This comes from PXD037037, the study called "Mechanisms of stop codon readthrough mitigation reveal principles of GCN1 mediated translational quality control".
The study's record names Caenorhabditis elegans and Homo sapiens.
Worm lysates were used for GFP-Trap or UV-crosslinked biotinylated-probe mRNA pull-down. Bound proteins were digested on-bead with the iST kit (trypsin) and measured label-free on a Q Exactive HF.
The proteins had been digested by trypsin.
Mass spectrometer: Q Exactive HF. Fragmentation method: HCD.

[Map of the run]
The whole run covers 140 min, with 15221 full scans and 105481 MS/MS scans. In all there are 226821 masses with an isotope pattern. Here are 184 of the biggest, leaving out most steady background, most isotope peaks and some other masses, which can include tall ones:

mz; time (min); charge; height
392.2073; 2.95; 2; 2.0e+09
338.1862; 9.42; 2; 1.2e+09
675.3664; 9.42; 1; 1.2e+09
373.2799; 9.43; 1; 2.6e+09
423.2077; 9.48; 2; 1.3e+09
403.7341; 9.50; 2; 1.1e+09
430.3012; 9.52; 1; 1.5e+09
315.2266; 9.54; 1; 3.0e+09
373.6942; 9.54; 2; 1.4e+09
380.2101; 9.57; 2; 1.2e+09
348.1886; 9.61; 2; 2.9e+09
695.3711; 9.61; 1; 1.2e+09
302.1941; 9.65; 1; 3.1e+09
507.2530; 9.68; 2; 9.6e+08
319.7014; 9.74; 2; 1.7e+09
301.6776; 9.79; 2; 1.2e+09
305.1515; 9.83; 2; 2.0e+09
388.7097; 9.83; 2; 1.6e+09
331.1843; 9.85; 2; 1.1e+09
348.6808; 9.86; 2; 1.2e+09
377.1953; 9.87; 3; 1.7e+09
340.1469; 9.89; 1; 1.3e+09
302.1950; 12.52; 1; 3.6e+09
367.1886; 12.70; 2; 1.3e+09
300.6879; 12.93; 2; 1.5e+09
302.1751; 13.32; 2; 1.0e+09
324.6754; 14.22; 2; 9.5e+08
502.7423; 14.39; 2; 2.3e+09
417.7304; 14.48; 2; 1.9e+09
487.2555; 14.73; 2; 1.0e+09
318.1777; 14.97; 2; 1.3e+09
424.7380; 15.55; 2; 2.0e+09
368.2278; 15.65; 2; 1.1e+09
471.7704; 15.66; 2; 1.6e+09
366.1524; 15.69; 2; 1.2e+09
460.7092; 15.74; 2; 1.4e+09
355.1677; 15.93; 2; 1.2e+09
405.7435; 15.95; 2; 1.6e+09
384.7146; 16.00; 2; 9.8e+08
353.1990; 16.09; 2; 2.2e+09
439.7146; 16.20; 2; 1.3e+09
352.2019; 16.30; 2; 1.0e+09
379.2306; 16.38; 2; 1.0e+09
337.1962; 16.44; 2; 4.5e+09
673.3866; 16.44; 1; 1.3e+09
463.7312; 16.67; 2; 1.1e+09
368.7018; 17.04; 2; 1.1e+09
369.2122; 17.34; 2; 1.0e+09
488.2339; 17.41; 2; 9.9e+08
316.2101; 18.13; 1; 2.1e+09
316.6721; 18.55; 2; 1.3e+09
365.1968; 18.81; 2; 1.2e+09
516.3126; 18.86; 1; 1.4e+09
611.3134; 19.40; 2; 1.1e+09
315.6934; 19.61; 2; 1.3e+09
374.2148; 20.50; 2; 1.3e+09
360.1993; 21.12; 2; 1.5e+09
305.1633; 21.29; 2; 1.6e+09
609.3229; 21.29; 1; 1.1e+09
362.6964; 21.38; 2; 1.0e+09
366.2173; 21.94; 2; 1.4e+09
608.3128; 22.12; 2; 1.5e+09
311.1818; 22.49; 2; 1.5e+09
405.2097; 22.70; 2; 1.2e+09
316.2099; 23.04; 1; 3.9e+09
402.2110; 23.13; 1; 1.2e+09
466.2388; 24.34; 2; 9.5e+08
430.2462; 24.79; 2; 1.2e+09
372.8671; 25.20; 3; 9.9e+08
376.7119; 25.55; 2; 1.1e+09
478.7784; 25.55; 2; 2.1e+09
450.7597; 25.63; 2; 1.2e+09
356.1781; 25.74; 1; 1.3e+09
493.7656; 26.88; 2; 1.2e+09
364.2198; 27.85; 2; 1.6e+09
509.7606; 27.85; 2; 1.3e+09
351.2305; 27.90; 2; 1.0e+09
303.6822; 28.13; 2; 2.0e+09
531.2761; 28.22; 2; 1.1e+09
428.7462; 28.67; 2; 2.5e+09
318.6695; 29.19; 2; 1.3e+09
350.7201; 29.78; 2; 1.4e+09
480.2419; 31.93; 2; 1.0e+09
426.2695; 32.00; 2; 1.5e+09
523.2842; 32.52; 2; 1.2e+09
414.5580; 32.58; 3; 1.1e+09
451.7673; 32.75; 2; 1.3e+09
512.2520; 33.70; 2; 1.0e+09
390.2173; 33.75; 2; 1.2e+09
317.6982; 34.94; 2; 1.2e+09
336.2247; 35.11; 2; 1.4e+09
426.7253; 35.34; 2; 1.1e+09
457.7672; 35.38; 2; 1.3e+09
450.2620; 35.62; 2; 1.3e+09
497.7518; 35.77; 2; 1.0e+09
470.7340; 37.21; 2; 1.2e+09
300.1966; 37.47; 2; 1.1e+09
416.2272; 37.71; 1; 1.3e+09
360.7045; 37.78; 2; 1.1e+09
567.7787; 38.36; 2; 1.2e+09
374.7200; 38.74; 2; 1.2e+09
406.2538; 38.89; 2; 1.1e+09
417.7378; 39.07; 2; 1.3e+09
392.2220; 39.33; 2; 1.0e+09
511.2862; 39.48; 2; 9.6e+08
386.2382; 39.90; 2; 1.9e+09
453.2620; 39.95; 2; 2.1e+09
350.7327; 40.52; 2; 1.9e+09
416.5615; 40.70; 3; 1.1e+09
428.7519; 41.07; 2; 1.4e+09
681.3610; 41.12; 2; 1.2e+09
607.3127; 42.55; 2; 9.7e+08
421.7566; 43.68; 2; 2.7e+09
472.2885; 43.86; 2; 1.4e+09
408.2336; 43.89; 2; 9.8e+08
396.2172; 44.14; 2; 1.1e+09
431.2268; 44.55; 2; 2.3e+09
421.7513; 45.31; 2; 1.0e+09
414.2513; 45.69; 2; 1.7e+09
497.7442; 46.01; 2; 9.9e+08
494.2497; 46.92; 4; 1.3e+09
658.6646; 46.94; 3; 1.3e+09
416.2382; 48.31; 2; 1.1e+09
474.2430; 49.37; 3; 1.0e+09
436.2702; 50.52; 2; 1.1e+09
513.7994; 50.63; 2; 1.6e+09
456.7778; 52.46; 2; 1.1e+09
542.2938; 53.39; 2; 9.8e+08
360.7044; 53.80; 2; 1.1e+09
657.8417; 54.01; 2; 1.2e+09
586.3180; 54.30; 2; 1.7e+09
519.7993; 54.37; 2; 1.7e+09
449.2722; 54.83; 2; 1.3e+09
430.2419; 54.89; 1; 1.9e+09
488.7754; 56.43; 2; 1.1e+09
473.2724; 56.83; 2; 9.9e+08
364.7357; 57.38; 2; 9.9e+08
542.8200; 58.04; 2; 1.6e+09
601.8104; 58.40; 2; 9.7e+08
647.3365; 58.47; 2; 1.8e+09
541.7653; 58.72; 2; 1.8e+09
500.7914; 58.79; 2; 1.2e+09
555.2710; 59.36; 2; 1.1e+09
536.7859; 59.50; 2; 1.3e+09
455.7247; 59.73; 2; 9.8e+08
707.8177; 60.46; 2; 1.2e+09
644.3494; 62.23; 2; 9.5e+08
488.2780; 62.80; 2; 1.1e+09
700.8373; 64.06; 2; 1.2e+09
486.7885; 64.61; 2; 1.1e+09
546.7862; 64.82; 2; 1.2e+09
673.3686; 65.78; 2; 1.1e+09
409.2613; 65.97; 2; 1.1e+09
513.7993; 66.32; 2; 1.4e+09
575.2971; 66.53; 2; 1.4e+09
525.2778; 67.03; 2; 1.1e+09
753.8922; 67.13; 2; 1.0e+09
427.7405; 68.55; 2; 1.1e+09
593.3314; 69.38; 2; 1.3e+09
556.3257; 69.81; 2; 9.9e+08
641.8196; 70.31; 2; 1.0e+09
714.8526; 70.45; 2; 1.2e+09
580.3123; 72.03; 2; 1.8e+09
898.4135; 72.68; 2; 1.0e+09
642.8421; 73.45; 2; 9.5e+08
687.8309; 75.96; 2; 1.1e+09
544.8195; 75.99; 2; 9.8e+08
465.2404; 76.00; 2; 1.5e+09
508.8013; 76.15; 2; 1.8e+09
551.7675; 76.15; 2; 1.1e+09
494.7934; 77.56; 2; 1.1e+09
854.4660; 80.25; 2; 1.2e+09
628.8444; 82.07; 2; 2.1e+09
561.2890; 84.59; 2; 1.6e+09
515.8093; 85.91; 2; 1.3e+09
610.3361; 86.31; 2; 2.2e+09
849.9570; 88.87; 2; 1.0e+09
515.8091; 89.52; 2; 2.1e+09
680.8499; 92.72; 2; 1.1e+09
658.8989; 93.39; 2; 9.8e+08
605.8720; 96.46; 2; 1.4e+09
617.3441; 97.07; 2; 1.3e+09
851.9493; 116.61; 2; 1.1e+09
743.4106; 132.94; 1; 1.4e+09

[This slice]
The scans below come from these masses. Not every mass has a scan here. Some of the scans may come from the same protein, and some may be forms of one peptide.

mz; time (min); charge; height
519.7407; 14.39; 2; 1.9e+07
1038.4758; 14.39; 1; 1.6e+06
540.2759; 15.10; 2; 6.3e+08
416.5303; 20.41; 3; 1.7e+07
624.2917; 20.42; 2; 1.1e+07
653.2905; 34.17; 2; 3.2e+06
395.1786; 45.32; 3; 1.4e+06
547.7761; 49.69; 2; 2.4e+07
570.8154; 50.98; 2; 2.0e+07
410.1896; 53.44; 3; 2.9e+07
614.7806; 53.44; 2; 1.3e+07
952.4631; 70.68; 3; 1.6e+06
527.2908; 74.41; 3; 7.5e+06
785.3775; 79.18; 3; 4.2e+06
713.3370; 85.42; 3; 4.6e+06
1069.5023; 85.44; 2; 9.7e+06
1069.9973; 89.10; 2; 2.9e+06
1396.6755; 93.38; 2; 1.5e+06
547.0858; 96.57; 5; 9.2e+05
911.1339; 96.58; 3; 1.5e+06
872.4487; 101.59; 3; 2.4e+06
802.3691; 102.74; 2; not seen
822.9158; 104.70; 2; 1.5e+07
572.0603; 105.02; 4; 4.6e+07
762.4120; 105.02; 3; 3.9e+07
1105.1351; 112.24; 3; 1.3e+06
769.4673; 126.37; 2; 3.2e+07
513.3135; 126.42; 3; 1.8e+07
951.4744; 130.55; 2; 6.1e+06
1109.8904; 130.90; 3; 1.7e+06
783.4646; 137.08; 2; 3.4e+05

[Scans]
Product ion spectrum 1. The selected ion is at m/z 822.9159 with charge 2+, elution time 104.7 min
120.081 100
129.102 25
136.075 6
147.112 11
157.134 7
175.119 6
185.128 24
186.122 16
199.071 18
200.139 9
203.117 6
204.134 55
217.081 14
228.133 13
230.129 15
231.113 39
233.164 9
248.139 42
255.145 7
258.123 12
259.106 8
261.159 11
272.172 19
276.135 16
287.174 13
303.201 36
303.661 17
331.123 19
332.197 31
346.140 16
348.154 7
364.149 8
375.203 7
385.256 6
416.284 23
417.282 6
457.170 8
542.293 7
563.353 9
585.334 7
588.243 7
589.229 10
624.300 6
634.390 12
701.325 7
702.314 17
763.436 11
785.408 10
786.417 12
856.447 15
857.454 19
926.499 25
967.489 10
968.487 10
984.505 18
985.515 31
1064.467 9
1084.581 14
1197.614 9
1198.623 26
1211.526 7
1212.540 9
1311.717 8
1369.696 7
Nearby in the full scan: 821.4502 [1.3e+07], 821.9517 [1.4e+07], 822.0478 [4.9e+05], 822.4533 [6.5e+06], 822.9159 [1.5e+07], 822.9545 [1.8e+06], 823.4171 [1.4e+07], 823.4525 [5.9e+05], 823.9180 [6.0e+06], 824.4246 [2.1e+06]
Peptide: QFSENIYEAFLVGK (confident, 99%)
Ion assignments:
120.081 immonium F
129.102 y(1)-H2O
136.075 immonium Y
147.112 y(1)
186.122 y(2)-H2O
199.071 int(SE-H2O)
200.139 int(NI-CO)
204.134 y(2)
217.081 int(SE)
228.133 int(NI)
233.164 int(FL-CO)
248.139 a(2)
258.123 b(2)-H2O
259.106 b(2)-NH3
261.159 int(FL)
276.135 b(2)
303.201 y(3)
331.123 int(SEN)
332.197 int(AFL)
346.140 b(3)-NH3
348.154 int(EAF)
364.149 int(FSE)
416.284 y(4)
563.353 y(5)
588.243 b(5)-H2O
589.229 b(5)-NH3
634.390 y(6)
701.325 b(6)-H2O
702.314 b(6)-NH3
763.436 y(7)
926.499 y(8)
1064.467 b(9)-H2O
1211.526 b(10)-H2O
1212.540 b(10)-H2O isotope
1369.696 y(12)

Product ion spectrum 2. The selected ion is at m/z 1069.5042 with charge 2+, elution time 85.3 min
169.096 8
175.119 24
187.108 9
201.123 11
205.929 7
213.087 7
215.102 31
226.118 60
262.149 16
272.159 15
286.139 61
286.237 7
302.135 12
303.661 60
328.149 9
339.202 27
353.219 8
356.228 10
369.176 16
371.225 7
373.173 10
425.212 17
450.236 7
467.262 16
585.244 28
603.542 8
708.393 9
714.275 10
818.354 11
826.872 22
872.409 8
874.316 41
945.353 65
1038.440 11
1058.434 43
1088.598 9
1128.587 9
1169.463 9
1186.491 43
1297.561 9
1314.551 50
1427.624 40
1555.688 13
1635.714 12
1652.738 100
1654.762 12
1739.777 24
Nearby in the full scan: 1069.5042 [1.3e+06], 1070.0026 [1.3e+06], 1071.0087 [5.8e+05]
Peptide: VDALSPQLQQLAC[Carbamidomethyl]EC[Carbamidomethyl]YSR (confident, 99%)
Ion assignments:
175.119 y(1)
187.108 a(2)
201.123 int(LS)
215.102 b(2)
226.118 int(PQ)
262.149 y(2)
272.159 int(ALS)
286.139 b(3)
339.202 int(PQL)
425.212 y(3)
467.262 int(PQLQ)
585.244 y(4)
714.275 y(5)
818.354 y(13)-NH3^2
826.872 y(13)^2
874.316 y(6)
945.353 y(7)
1058.434 y(8)
1169.463 y(9)-NH3
1186.491 y(9)
1314.551 y(10)
1427.624 y(11)
1555.688 y(12)
1635.714 y(13)-NH3
1652.738 y(13)
1739.777 y(14)

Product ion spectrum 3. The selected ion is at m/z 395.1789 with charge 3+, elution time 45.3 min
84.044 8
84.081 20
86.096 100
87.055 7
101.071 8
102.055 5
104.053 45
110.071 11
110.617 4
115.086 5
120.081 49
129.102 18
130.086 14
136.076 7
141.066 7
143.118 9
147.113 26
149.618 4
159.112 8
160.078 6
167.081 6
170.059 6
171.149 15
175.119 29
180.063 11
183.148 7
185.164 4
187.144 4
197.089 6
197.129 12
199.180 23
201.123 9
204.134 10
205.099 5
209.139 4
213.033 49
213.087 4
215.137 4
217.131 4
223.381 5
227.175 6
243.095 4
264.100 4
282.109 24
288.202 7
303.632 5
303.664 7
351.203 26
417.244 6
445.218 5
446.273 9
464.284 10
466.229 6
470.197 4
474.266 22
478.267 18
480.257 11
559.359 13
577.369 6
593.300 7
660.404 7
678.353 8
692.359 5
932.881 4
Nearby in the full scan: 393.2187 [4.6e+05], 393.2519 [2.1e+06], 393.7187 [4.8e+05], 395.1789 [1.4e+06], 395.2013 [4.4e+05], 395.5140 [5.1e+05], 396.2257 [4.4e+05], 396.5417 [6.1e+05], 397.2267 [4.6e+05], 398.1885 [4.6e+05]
Peptide: no confident match

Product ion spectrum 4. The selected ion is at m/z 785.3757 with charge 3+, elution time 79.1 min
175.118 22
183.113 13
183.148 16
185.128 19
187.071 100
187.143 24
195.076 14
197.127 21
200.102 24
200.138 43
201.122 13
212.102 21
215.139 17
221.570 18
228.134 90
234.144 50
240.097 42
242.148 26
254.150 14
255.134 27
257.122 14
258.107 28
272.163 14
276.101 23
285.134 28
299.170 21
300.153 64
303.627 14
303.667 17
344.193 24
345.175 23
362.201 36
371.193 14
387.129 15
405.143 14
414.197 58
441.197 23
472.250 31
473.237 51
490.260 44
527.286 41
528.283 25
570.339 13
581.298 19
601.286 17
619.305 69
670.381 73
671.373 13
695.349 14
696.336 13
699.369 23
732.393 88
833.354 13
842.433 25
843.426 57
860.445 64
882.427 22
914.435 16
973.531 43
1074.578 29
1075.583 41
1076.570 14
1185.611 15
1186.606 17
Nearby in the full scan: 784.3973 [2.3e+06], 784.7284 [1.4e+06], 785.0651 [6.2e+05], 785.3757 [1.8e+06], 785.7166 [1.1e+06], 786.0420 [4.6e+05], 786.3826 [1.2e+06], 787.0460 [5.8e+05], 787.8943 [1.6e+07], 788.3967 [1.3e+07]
Peptide: DALNLAQM[Oxidation]QEQTLQLEQQSK plus a sodium ion in place of a proton (+21.982 Da), site not determined (probable, 90%)
Ion assignments:
185.128 int(AL)
187.071 b(2)
187.143 int(TL-CO)
197.127 int(TL-H2O)
200.102 int(AQ)
200.138 int(LN-CO)
215.139 int(TL)
228.134 int(LN)
234.144 y(2)
240.097 int(EQ-H2O)
242.148 int(LQ)
257.122 int(QQ)
258.107 int(EQ)
272.163 a(3)
276.101 int(QM[Oxidation])
299.170 int(ALN)
300.153 b(3)
344.193 y(3)-H2O
345.175 y(3)-NH3
362.201 y(3)
371.193 int(QLE)
414.197 b(4)
472.250 y(4)-H2O
473.237 y(4)-NH3
490.260 y(4)
527.286 b(5)
581.298 b(6)-NH3
601.286 y(5)-H2O
619.305 y(5)
732.393 y(6)
842.433 y(7)-H2O
843.426 y(7)-NH3
860.445 y(7)
882.427 y(15)-CH4SO^2
914.435 y(15)^2
973.531 y(8)
1074.578 y(9)
1185.611 y(10)-NH3
1186.606 y(10)-NH3 isotope

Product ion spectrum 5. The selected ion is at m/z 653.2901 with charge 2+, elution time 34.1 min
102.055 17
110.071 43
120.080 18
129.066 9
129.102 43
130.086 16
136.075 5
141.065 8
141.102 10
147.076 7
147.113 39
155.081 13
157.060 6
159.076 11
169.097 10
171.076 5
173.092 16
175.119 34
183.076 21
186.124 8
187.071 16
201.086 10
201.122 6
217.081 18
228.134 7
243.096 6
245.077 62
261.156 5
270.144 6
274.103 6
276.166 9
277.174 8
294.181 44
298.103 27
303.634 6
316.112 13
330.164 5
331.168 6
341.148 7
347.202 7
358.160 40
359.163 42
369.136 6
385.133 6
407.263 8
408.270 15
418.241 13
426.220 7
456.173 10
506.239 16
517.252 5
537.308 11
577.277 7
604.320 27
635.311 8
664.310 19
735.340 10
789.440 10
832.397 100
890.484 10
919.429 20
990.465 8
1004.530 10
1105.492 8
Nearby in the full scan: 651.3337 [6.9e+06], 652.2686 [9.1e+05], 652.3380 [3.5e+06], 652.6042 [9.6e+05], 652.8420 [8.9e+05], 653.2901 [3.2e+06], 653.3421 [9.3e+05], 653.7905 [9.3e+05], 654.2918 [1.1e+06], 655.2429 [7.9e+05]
Peptide: no reliable match

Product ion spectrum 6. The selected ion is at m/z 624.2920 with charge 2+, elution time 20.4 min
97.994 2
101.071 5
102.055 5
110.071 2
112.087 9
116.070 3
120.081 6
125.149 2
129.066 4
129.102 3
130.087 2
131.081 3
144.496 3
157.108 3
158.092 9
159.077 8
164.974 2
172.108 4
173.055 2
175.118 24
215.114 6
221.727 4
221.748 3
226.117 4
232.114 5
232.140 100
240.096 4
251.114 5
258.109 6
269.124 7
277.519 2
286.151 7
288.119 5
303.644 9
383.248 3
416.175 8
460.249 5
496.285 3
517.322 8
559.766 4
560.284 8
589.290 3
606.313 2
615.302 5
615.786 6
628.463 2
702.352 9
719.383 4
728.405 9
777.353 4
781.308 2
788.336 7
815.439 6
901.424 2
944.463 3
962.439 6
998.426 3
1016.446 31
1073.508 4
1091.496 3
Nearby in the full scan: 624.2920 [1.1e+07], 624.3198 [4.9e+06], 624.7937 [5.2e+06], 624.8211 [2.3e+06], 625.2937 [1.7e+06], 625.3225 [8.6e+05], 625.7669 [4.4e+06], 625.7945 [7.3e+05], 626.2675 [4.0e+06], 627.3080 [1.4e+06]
Peptide: ERANGMELDGR (confident, 99%)
Ion assignments:
102.055 a(1)
112.087 immonium R-NH3
157.108 y(1)-H2O
158.092 y(1)-NH3
173.055 int(DG)
175.118 y(1)
215.114 y(2)-NH3
232.140 y(2)
269.124 b(2)-NH3
286.151 b(2)
460.249 y(4)
559.766 y(10)^2
589.290 y(5)
615.786 parent-NH3^2
777.353 y(7)
788.336 b(7)
901.424 b(8)
962.439 y(9)
998.426 b(9)-H2O
1016.446 b(9)

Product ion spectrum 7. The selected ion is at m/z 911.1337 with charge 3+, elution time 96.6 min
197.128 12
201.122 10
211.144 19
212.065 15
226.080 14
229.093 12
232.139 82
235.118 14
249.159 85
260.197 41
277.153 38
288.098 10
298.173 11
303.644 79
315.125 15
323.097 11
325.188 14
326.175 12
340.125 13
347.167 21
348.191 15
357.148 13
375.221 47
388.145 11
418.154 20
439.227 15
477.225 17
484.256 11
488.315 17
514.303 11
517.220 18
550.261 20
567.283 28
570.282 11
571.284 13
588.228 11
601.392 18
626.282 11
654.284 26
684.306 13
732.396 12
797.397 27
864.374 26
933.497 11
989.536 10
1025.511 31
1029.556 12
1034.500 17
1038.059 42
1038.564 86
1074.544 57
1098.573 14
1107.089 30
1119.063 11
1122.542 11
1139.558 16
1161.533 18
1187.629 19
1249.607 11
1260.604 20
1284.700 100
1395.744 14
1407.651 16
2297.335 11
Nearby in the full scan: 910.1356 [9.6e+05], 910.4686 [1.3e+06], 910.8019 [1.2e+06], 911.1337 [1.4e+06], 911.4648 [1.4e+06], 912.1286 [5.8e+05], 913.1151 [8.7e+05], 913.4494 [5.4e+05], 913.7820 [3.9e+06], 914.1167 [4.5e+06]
Peptide: DSSQVHPLAVLLLTDGDVHIRDDGR picked at isotope +3 (probable, 90%)
Ion assignments:
232.139 y(2)
347.167 y(3)
418.154 b(4)
484.256 y(8)^2
517.220 b(5)
570.282 y(10)^2
654.284 b(6)
989.536 y(18)^2
1029.556 y(19)-NH3^2
1038.059 y(19)^2
1038.564 y(19)^2 isotope
1122.542 y(10)-NH3
1139.558 y(10)

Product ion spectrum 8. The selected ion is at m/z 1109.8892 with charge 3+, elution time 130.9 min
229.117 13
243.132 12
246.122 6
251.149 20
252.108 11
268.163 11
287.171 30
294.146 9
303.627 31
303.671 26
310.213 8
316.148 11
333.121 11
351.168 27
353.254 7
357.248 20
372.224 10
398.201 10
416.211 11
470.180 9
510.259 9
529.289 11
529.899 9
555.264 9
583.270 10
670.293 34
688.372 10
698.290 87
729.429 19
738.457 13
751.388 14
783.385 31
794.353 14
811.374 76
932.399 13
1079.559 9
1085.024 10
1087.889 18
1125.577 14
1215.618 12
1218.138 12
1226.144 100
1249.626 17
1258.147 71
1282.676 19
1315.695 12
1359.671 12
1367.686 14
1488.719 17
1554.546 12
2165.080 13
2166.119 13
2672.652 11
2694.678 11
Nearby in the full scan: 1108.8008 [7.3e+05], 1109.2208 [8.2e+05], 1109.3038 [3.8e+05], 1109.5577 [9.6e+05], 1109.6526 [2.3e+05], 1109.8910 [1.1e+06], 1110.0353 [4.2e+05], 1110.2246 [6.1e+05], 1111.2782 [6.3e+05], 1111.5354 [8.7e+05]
Peptide: DISMNHLPGLLTSLLGLRPEC[Carbamidomethyl]EQSALEGM[Oxidation]K picked at isotope +2 (possible, 60%) or something unlisted (possible, 40%)
Ion assignments:
229.117 b(2)
268.163 int(LPG)
287.171 y(3)-CH4SO
294.146 y(2)
316.148 b(3)
333.121 int(SMN)
351.168 y(3)
416.211 y(4)-CH4SO
470.180 int(SMNH)
670.293 a(6)
698.290 b(6)
794.353 b(7)-NH3
811.374 b(7)
1087.889 parent-CH4SO^3
1215.618 b(22)-NH3^2
1226.144 y(23)-CH4SO^2
1249.626 y(23)-NH3^2
1258.147 y(23)^2

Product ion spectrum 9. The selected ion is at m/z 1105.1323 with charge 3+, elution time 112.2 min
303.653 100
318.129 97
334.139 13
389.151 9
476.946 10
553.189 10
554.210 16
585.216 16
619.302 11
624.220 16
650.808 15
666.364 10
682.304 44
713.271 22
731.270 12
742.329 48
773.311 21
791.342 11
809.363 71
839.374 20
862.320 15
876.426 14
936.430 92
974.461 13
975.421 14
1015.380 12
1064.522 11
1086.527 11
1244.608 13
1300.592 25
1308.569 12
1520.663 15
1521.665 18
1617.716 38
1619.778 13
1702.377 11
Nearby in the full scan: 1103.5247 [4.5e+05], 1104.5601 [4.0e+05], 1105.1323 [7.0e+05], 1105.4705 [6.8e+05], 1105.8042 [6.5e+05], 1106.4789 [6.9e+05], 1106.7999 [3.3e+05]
Peptide: EQDDTAAMLADFIDC[Carbamidomethyl]PPDDEKPPPPTEPDS (probable, 90%)
Ion assignments:
318.129 y(3)
334.139 int(ADF)
554.210 int(PPDDE)
619.302 int(PPPPTE)
682.304 int(PPDDEK)
713.271 b(7)-H2O
731.270 b(7)
742.329 y(7)
809.363 y(15)^2
839.374 y(8)
862.320 b(8)
936.430 y(9)
1064.522 y(10)
1308.569 y(12)
1520.663 y(14)
1521.665 y(14) isotope
1617.716 y(15)

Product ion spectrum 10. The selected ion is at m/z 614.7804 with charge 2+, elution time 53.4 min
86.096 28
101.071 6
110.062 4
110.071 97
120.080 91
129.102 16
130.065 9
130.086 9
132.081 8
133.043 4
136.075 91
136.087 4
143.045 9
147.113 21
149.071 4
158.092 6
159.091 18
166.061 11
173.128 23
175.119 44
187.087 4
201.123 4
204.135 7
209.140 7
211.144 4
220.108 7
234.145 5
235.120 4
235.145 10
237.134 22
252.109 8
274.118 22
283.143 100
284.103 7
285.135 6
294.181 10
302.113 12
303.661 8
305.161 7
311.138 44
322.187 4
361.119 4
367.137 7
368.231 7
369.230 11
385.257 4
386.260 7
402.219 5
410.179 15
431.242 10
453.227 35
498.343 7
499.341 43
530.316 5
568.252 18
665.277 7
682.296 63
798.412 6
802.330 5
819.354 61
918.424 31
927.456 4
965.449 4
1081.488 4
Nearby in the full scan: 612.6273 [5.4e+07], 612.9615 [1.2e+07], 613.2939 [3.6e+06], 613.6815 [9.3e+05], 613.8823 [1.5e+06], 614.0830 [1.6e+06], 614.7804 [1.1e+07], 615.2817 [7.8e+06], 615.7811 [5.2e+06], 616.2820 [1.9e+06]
Peptide: FYVHNDMFR (confident, 99%)
Ion assignments:
110.071 immonium H
120.080 immonium F
136.075 immonium Y
158.092 y(1)-NH3
175.119 y(1)
209.140 int(VH-CO)
237.134 int(VH)
252.109 int(HN)
283.143 a(2)
305.161 y(2)-NH3
311.138 b(2)
322.187 y(2)
361.119 int(NDM)
367.137 int(HND)
410.179 y(6)^2
453.227 y(3)
568.252 y(4)
682.296 y(5)
802.330 y(6)-NH3
819.354 y(6)
918.424 y(7)
1081.488 y(8)

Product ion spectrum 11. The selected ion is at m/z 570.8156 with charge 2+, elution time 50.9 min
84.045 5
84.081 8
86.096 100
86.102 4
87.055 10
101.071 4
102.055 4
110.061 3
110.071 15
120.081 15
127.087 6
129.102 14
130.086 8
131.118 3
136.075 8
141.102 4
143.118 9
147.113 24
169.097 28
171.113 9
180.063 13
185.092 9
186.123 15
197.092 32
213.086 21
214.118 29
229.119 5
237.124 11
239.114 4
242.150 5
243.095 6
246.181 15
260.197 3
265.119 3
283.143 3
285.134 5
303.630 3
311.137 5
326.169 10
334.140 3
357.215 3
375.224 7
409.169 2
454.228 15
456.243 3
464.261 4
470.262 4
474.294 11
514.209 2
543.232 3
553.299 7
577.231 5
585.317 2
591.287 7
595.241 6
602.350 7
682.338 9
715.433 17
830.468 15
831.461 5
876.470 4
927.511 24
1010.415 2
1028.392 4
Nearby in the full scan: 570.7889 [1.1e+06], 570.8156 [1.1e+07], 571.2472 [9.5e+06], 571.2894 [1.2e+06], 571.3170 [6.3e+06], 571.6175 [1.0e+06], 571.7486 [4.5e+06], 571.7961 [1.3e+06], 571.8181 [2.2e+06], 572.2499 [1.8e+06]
Peptide: VNPDLQVEVK (confident, 99%)
Ion assignments:
84.045 immonium E-H2O
84.081 immonium K-NH3
86.096 immonium L/I
87.055 immonium N
101.071 immonium Q
102.055 immonium E
129.102 y(1)-H2O
130.086 y(1)-NH3
147.113 y(1)
185.092 int(PD-CO)
186.123 a(2)
197.092 b(2)-NH3
213.086 int(PD)
214.118 b(2)
229.119 int(DL)
242.150 int(LQ)
246.181 y(2)
326.169 int(PDL)
357.215 y(3)-H2O
375.224 y(3)
409.169 b(4)-NH3
454.228 int(PDLQ)
456.243 int(DLQV)
464.261 y(8)^2
470.262 int(LQVE)
474.294 y(4)
553.299 int(PDLQV)
585.317 y(5)-NH3
602.350 y(5)
682.338 int(PDLQVE)
715.433 y(6)
830.468 y(7)
927.511 y(8)

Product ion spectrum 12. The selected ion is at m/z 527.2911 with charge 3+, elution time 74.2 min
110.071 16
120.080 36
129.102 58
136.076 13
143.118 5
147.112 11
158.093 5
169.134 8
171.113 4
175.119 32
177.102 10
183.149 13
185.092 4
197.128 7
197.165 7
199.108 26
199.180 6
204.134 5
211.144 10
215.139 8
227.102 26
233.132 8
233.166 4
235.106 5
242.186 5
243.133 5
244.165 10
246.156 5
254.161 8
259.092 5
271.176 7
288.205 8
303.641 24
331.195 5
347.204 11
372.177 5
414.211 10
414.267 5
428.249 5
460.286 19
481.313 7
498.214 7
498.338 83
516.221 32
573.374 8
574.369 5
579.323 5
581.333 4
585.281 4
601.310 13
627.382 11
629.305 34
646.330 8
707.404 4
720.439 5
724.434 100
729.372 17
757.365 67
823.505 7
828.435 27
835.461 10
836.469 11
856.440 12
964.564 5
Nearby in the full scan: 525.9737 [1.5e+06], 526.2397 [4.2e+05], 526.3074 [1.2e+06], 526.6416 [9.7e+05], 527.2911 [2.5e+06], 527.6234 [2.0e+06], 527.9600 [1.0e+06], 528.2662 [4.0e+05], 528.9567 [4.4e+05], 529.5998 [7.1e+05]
Peptide: none found

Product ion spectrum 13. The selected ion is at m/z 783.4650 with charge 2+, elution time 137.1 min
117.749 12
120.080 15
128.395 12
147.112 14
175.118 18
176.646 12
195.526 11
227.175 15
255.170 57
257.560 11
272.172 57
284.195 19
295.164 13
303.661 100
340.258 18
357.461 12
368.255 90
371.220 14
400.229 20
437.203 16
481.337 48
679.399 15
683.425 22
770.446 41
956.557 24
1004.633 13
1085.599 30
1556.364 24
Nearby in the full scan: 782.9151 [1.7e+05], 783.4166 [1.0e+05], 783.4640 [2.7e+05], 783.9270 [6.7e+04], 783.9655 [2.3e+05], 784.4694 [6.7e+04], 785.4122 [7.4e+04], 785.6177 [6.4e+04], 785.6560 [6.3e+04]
Peptide: [Formyl]-LLLLESVSGLLQPR (probable, 90%)
Ion assignments:
175.118 y(1)
227.175 a(2)
255.170 b(2)
272.172 y(2)
284.195 int(GLL)
340.258 a(3)
368.255 b(3)
400.229 y(3)
481.337 b(4)
679.399 b(6)-H2O
683.425 y(6)
770.446 y(7)
956.557 y(9)
1085.599 y(10)

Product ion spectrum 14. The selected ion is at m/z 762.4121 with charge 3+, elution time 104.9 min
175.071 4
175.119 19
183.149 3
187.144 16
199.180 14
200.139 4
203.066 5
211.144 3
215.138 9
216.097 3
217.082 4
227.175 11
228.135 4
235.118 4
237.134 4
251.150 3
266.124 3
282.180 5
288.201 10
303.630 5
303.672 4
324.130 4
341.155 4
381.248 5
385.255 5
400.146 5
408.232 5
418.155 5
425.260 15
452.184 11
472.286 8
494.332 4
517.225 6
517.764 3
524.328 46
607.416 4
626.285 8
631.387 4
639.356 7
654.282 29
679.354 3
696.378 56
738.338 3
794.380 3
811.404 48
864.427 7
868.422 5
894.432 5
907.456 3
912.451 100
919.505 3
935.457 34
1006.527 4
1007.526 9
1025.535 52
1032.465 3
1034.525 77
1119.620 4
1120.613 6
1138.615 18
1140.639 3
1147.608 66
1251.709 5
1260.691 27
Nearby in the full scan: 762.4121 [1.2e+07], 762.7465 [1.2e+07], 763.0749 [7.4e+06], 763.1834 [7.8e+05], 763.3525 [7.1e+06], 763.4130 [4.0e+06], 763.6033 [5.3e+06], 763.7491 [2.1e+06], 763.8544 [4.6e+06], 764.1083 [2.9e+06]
Peptide: DSSQVHPLAVLLLTDGDVHIR (confident, 99%)
Ion assignments:
175.071 a(2)
175.119 y(1)
183.149 int(PL-CO)
187.144 int(LT-CO)
199.180 int(LL-CO)
200.139 int(QV-CO)
203.066 b(2)
211.144 int(PL)
215.138 int(LT)
216.097 int(SQ)
217.082 int(TD)
227.175 int(LL)
228.135 int(QV)
235.118 int(HP)
237.134 int(VH)
251.150 int(HI)
282.180 int(PLA)
288.201 y(2)
381.248 int(PLAV)
400.146 b(4)-H2O
408.232 y(3)-NH3
418.155 b(4)
425.260 y(3)
494.332 int(PLAVL)
517.225 b(5)
517.764 b(10)^2
524.328 y(4)
607.416 int(PLAVLL)
626.285 a(6)
639.356 y(5)
654.282 b(6)
679.354 y(6)-NH3
696.378 y(6)
794.380 y(7)-NH3
811.404 y(7)
864.427 b(8)
907.456 a(9)
912.451 y(8)
935.457 b(9)
1006.527 a(10)
1007.526 y(9)-H2O
1025.535 y(9)
1034.525 b(10)
1119.620 a(11)
1120.613 y(10)-H2O
1138.615 y(10)
1147.608 b(11)
1251.709 y(11)
1260.691 b(12)

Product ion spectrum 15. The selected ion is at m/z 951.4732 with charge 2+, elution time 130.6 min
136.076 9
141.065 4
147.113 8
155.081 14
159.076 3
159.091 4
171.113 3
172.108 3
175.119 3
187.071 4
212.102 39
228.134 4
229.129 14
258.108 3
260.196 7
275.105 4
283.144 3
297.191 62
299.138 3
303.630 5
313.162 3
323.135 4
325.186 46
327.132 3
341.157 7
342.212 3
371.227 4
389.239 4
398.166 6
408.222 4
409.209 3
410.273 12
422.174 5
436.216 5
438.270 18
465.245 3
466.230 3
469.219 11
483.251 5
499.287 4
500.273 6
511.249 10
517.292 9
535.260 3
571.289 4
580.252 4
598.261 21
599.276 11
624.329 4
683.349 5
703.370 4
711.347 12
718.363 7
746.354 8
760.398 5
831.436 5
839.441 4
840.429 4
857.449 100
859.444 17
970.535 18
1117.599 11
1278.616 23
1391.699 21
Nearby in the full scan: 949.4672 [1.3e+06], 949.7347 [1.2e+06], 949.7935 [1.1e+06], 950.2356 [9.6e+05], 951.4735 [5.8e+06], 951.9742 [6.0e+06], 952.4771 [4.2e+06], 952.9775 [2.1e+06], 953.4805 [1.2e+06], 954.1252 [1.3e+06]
Peptide: no peptide assigned

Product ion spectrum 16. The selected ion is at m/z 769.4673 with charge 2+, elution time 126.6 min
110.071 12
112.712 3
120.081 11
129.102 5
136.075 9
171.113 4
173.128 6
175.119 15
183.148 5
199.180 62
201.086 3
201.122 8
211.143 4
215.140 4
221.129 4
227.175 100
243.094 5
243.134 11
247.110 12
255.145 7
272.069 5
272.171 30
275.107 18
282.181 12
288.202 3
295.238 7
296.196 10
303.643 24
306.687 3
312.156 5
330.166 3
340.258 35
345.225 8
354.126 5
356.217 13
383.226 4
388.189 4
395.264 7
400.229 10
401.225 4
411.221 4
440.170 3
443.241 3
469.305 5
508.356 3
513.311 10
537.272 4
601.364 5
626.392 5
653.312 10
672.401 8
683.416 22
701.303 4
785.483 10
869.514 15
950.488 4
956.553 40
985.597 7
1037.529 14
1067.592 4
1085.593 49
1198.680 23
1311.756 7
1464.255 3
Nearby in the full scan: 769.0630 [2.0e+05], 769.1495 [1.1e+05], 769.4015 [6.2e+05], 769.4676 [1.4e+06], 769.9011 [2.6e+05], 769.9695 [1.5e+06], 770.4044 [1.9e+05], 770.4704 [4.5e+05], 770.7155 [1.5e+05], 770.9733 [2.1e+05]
Against scan 13, the neutral mass is about 28.00 Da lighter. The peaks in common include scan 13's y(1), y(2), y(3), y(6), y(9) and y(10). Moved by the same mass: that scan's b(2) to 227.175, b(3) to 340.258.
Peptide: LLLLESVSGLLQPR (confident, 99%)
Ion assignments:
171.113 int(GL)
175.119 y(1)
199.180 a(2)
215.140 int(LE-CO)
227.175 b(2)
243.134 int(LE)
255.145 y(2)-NH3
272.171 y(2)
312.156 int(LES-H2O)
330.166 int(LES)
340.258 b(3)
356.217 int(LLE)
400.229 y(3)
513.311 y(4)
626.392 y(5)
683.416 y(6)
869.514 y(8)
956.553 y(9)
1067.592 y(10)-H2O
1085.593 y(10)
1198.680 y(11)
1311.756 y(12)

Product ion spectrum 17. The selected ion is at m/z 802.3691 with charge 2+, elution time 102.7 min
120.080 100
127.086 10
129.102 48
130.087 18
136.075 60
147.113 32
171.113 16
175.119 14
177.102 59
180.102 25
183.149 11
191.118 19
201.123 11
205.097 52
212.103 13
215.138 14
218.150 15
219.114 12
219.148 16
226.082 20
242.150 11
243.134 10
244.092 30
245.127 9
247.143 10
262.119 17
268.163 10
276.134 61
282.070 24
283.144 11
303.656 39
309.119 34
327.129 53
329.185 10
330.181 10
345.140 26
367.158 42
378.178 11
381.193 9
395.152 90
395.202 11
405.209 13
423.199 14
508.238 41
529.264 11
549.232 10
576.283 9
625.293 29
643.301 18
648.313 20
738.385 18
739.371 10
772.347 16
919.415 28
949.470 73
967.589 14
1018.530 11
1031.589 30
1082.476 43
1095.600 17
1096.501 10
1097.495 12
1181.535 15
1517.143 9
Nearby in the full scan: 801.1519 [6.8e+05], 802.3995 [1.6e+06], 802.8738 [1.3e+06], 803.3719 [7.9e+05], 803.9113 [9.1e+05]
Peptide: GFAFVYFENVD[Dehydrated]DAK (possible, 50%) or GFAFVYFENVDD[Dehydrated]AK (possible, 40%)
Ion assignments (top candidate):
120.080 immonium F
129.102 y(1)-H2O
130.087 y(1)-NH3
136.075 immonium Y
147.113 y(1)
177.102 a(2)
201.123 y(2)-NH3
205.097 b(2)
218.150 y(2)
276.134 b(3)
423.199 b(4)
529.264 y(5)
625.293 y(6)-H2O
643.301 y(6)
772.347 y(7)
919.415 y(8)
1082.476 y(9)
1181.535 y(10)

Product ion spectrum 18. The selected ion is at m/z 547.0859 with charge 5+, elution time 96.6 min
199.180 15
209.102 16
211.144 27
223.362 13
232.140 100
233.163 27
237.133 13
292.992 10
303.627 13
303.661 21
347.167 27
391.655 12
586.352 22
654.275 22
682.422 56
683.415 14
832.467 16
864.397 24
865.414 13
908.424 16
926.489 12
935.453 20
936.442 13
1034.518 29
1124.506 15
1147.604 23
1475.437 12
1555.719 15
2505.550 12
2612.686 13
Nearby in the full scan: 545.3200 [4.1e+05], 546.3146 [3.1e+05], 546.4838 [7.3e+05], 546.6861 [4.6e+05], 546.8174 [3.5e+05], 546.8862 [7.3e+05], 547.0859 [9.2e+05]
Peptide: DSSQVHPLAVLLLTDGDVHIRDDGR picked at isotope +3 (probable, 90%)
Ion assignments:
232.140 y(2)
347.167 y(3)
654.275 b(6)
935.453 b(9)
1034.518 b(10)
1147.604 b(11)

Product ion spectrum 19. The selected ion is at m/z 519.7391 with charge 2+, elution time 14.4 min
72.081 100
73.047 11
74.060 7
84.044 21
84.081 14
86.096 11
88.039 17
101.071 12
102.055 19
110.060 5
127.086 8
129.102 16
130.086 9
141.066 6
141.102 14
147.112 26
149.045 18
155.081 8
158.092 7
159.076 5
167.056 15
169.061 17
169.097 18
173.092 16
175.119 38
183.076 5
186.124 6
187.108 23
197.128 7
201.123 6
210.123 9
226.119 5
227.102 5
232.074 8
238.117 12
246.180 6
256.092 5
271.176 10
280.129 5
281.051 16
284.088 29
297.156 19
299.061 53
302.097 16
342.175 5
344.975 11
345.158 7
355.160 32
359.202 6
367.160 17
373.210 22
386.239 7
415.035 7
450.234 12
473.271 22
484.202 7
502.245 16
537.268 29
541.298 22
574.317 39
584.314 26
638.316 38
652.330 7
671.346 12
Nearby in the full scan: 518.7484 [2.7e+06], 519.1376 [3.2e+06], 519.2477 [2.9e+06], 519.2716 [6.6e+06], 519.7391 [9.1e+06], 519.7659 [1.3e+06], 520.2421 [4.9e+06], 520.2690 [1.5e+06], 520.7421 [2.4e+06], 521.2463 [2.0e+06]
Peptide: EGDVTSGM[Oxidation]VK (confident, 99%)
Ion assignments:
72.081 immonium V
74.060 immonium T
84.044 immonium E-H2O
84.081 immonium K-NH3
88.039 immonium D
102.055 a(1)
129.102 y(1)-H2O
130.086 y(1)-NH3
147.112 y(1)
159.076 a(2)
169.061 b(2)-H2O
246.180 y(2)
284.088 b(3)-H2O
302.097 b(3)
386.239 y(4)-CH4SO
450.234 y(4)
473.271 y(5)-CH4SO
484.202 b(5)-H2O
537.268 y(5)
574.317 y(6)-CH4SO
638.316 y(6)

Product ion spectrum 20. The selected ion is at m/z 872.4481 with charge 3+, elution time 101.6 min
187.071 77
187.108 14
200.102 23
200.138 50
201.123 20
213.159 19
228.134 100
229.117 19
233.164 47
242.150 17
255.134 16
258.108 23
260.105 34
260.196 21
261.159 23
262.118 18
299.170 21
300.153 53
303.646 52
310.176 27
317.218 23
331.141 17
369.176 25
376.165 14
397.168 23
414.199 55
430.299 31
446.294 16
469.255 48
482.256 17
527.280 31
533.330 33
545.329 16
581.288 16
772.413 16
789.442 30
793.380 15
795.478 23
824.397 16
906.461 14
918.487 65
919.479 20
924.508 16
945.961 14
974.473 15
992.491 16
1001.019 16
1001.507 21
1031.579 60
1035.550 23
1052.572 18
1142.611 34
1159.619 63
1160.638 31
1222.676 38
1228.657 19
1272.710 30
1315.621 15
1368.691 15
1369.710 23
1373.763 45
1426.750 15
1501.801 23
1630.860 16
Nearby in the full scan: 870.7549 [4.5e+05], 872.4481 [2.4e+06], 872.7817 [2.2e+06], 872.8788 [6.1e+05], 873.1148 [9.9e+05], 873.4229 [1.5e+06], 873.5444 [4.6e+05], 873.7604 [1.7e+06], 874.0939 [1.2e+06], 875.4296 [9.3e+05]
Compared with scan 4, the neutral mass is about 261.22 Da heavier. Shared peaks include scan 4's b(2), b(3), b(4) and b(5).
Peptide: DALNLAQMQEQTLQLEQQSK[Carboxymethyl]LK (likely, 70%) or something unlisted (unlikely, 30%)
Ion assignments:
187.071 b(2)
200.102 int(AQ)
200.138 int(LN-CO)
228.134 int(LN)
242.150 int(LQ)
258.108 int(QE)
260.105 int(QM)
260.196 y(2)
299.170 int(ALN)
300.153 b(3)
331.141 int(AQM)
397.168 b(4)-NH3
414.199 b(4)
446.294 y(3)
527.280 b(5)
533.330 y(4)
581.288 b(6)-NH3
772.413 y(6)-NH3
789.442 y(6)
918.487 y(7)
1031.579 y(8)
1142.611 y(9)-NH3
1159.619 y(9)
1272.710 y(10)
1373.763 y(11)
1501.801 y(12)
1630.860 y(13)

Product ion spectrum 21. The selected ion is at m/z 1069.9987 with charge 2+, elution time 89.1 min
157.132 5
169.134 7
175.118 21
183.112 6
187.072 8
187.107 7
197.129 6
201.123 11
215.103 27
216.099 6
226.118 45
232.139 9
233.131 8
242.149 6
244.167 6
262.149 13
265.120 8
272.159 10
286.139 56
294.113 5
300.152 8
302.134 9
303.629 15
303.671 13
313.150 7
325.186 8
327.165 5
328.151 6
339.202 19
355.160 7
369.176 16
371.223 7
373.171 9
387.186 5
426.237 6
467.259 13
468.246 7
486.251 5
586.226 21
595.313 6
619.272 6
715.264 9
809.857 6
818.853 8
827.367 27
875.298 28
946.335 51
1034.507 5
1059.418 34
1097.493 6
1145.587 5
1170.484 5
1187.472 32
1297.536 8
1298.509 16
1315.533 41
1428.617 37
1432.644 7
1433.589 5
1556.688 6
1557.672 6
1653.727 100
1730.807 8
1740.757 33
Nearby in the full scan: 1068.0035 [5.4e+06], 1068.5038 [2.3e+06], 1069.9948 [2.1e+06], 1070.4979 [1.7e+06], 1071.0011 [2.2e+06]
Peptide: no reliable match

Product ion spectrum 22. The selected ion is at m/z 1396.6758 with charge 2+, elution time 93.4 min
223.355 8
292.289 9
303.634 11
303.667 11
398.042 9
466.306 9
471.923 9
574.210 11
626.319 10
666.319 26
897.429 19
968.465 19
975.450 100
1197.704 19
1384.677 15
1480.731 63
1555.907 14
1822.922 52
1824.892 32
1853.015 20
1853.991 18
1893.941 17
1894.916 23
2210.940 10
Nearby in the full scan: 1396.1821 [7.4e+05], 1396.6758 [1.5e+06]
Peptide: AGSNEDPILAPSGTPPPTIPPDETFGGR picked at isotope +2 (possible, 60%) or something unlisted (possible, 40%)
Ion assignments:
574.210 b(6)
666.319 y(6)
897.429 b(9)
968.465 b(10)
975.450 y(9)
1480.731 y(14)
1893.941 y(19)

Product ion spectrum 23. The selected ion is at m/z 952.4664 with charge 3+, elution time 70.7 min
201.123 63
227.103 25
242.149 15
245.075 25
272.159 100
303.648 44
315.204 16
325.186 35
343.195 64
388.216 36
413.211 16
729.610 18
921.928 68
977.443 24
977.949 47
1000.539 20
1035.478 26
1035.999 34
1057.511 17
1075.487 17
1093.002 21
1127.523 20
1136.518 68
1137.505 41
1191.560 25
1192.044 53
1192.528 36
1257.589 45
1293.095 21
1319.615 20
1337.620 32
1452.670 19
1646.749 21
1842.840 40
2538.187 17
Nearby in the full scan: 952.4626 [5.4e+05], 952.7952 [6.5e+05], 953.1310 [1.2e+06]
Peptide: SLAALQSDVQPVGHDYVEEVRNDEGK (probable, 90%)
Ion assignments:
201.123 b(2)
242.149 int(LQ)
245.075 int(DE)
272.159 b(3)
325.186 b(4)-H2O
343.195 b(4)
921.928 y(16)^2
977.443 y(17)-NH3^2
977.949 y(17)-NH3^2 isotope
1035.478 y(18)^2
1075.487 y(9)
1093.002 y(19)^2
1127.523 y(20)-H2O^2
1136.518 y(20)^2
1191.560 y(21)-H2O^2
1192.044 y(21)-NH3^2
1319.615 y(11)-H2O
1337.620 y(11)
1452.670 y(12)
1646.749 y(14)
1842.840 y(16)

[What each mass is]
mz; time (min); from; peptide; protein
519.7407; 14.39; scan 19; EGDVTSGM[Oxidation]VK; ZFR
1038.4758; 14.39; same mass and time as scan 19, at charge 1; EGDVTSGM[Oxidation]VK; ZFR
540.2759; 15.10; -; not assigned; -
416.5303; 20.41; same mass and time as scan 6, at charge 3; ERANGMELDGR; TRA2B (or a close relative)
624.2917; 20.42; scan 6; ERANGMELDGR; TRA2B (or a close relative)
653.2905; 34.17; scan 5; not assigned; -
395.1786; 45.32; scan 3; not assigned; -
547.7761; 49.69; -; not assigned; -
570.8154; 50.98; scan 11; VNPDLQVEVK; ZFR
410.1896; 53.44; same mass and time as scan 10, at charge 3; FYVHNDMFR; G3BP2
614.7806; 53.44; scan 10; FYVHNDMFR; G3BP2
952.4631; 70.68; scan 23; SLAALQSDVQPVGHDYVEEVRNDEGK; ZFR
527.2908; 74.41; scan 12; not assigned; -
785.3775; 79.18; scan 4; DALNLAQM[Oxidation]QEQTLQLEQQSK plus a sodium ion in place of a proton (+21.982 Da), site not determined; ATAD3A (or a close relative)
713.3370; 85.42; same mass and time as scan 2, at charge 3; VDALSPQLQQLAC[Carbamidomethyl]EC[Carbamidomethyl]YSR; PELP1
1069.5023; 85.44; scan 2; VDALSPQLQQLAC[Carbamidomethyl]EC[Carbamidomethyl]YSR; PELP1
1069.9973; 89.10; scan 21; not assigned; -
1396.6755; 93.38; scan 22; AGSNEDPILAPSGTPPPTIPPDETFGGR picked at isotope +2 (uncertain); PELP1, if the peptide is right
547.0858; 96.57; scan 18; DSSQVHPLAVLLLTDGDVHIRDDGR picked at isotope +3; DHX30
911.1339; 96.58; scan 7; DSSQVHPLAVLLLTDGDVHIRDDGR picked at isotope +3; DHX30
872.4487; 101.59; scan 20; DALNLAQMQEQTLQLEQQSK[Carboxymethyl]LK (uncertain); ATAD3A (or a close relative), if the peptide is right
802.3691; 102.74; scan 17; GFAFVYFENVD[Dehydrated]DAK (site uncertain); TRA2B
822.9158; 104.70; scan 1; QFSENIYEAFLVGK; DHX30
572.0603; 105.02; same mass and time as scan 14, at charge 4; DSSQVHPLAVLLLTDGDVHIR; DHX30
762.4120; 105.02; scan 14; DSSQVHPLAVLLLTDGDVHIR; DHX30
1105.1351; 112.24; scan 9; EQDDTAAMLADFIDC[Carbamidomethyl]PPDDEKPPPPTEPDS; PELP1
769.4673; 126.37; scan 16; LLLLESVSGLLQPR; PELP1
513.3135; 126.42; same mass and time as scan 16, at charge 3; LLLLESVSGLLQPR; PELP1
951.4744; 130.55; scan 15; not assigned; -
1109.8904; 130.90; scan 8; DISMNHLPGLLTSLLGLRPEC[Carbamidomethyl]EQSALEGM[Oxidation]K picked at isotope +2 (uncertain); PELP1, if the peptide is right
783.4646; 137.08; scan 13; [Formyl]-LLLLESVSGLLQPR; PELP1

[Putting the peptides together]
- Scans 1, 7, 14 and 18: 3 peptides of ATP-dependent RNA helicase DHX30 (DHX30, Q7L2E3, Homo sapiens). These scans cover residues 981-994 and 1090-1114 of its 1194 residues.
- Scans 2, 9, 13 and 16: 3 peptides of Proline-, glutamic acid- and leucine-rich protein 1 (PELP1, Q8IZL8, Homo sapiens). These scans cover residues 35-48, 225-242 and 1101-1130 of its 1130 residues. Scans 8 and 22 may belong here too.
- Scans 6 and 17: 2 peptides of Transformer-2 protein homolog beta (TRA2B, P62995, Homo sapiens). These scans cover residues 160-173 and 177-187 of its 288 residues. 1 of the peptides could also come from a close relative.
- Scans 11, 19 and 23: 3 peptides of Zinc finger RNA-binding protein (ZFR, Q96KR1, Homo sapiens). These scans cover residues 553-578, 614-623 and 879-888 of its 1074 residues.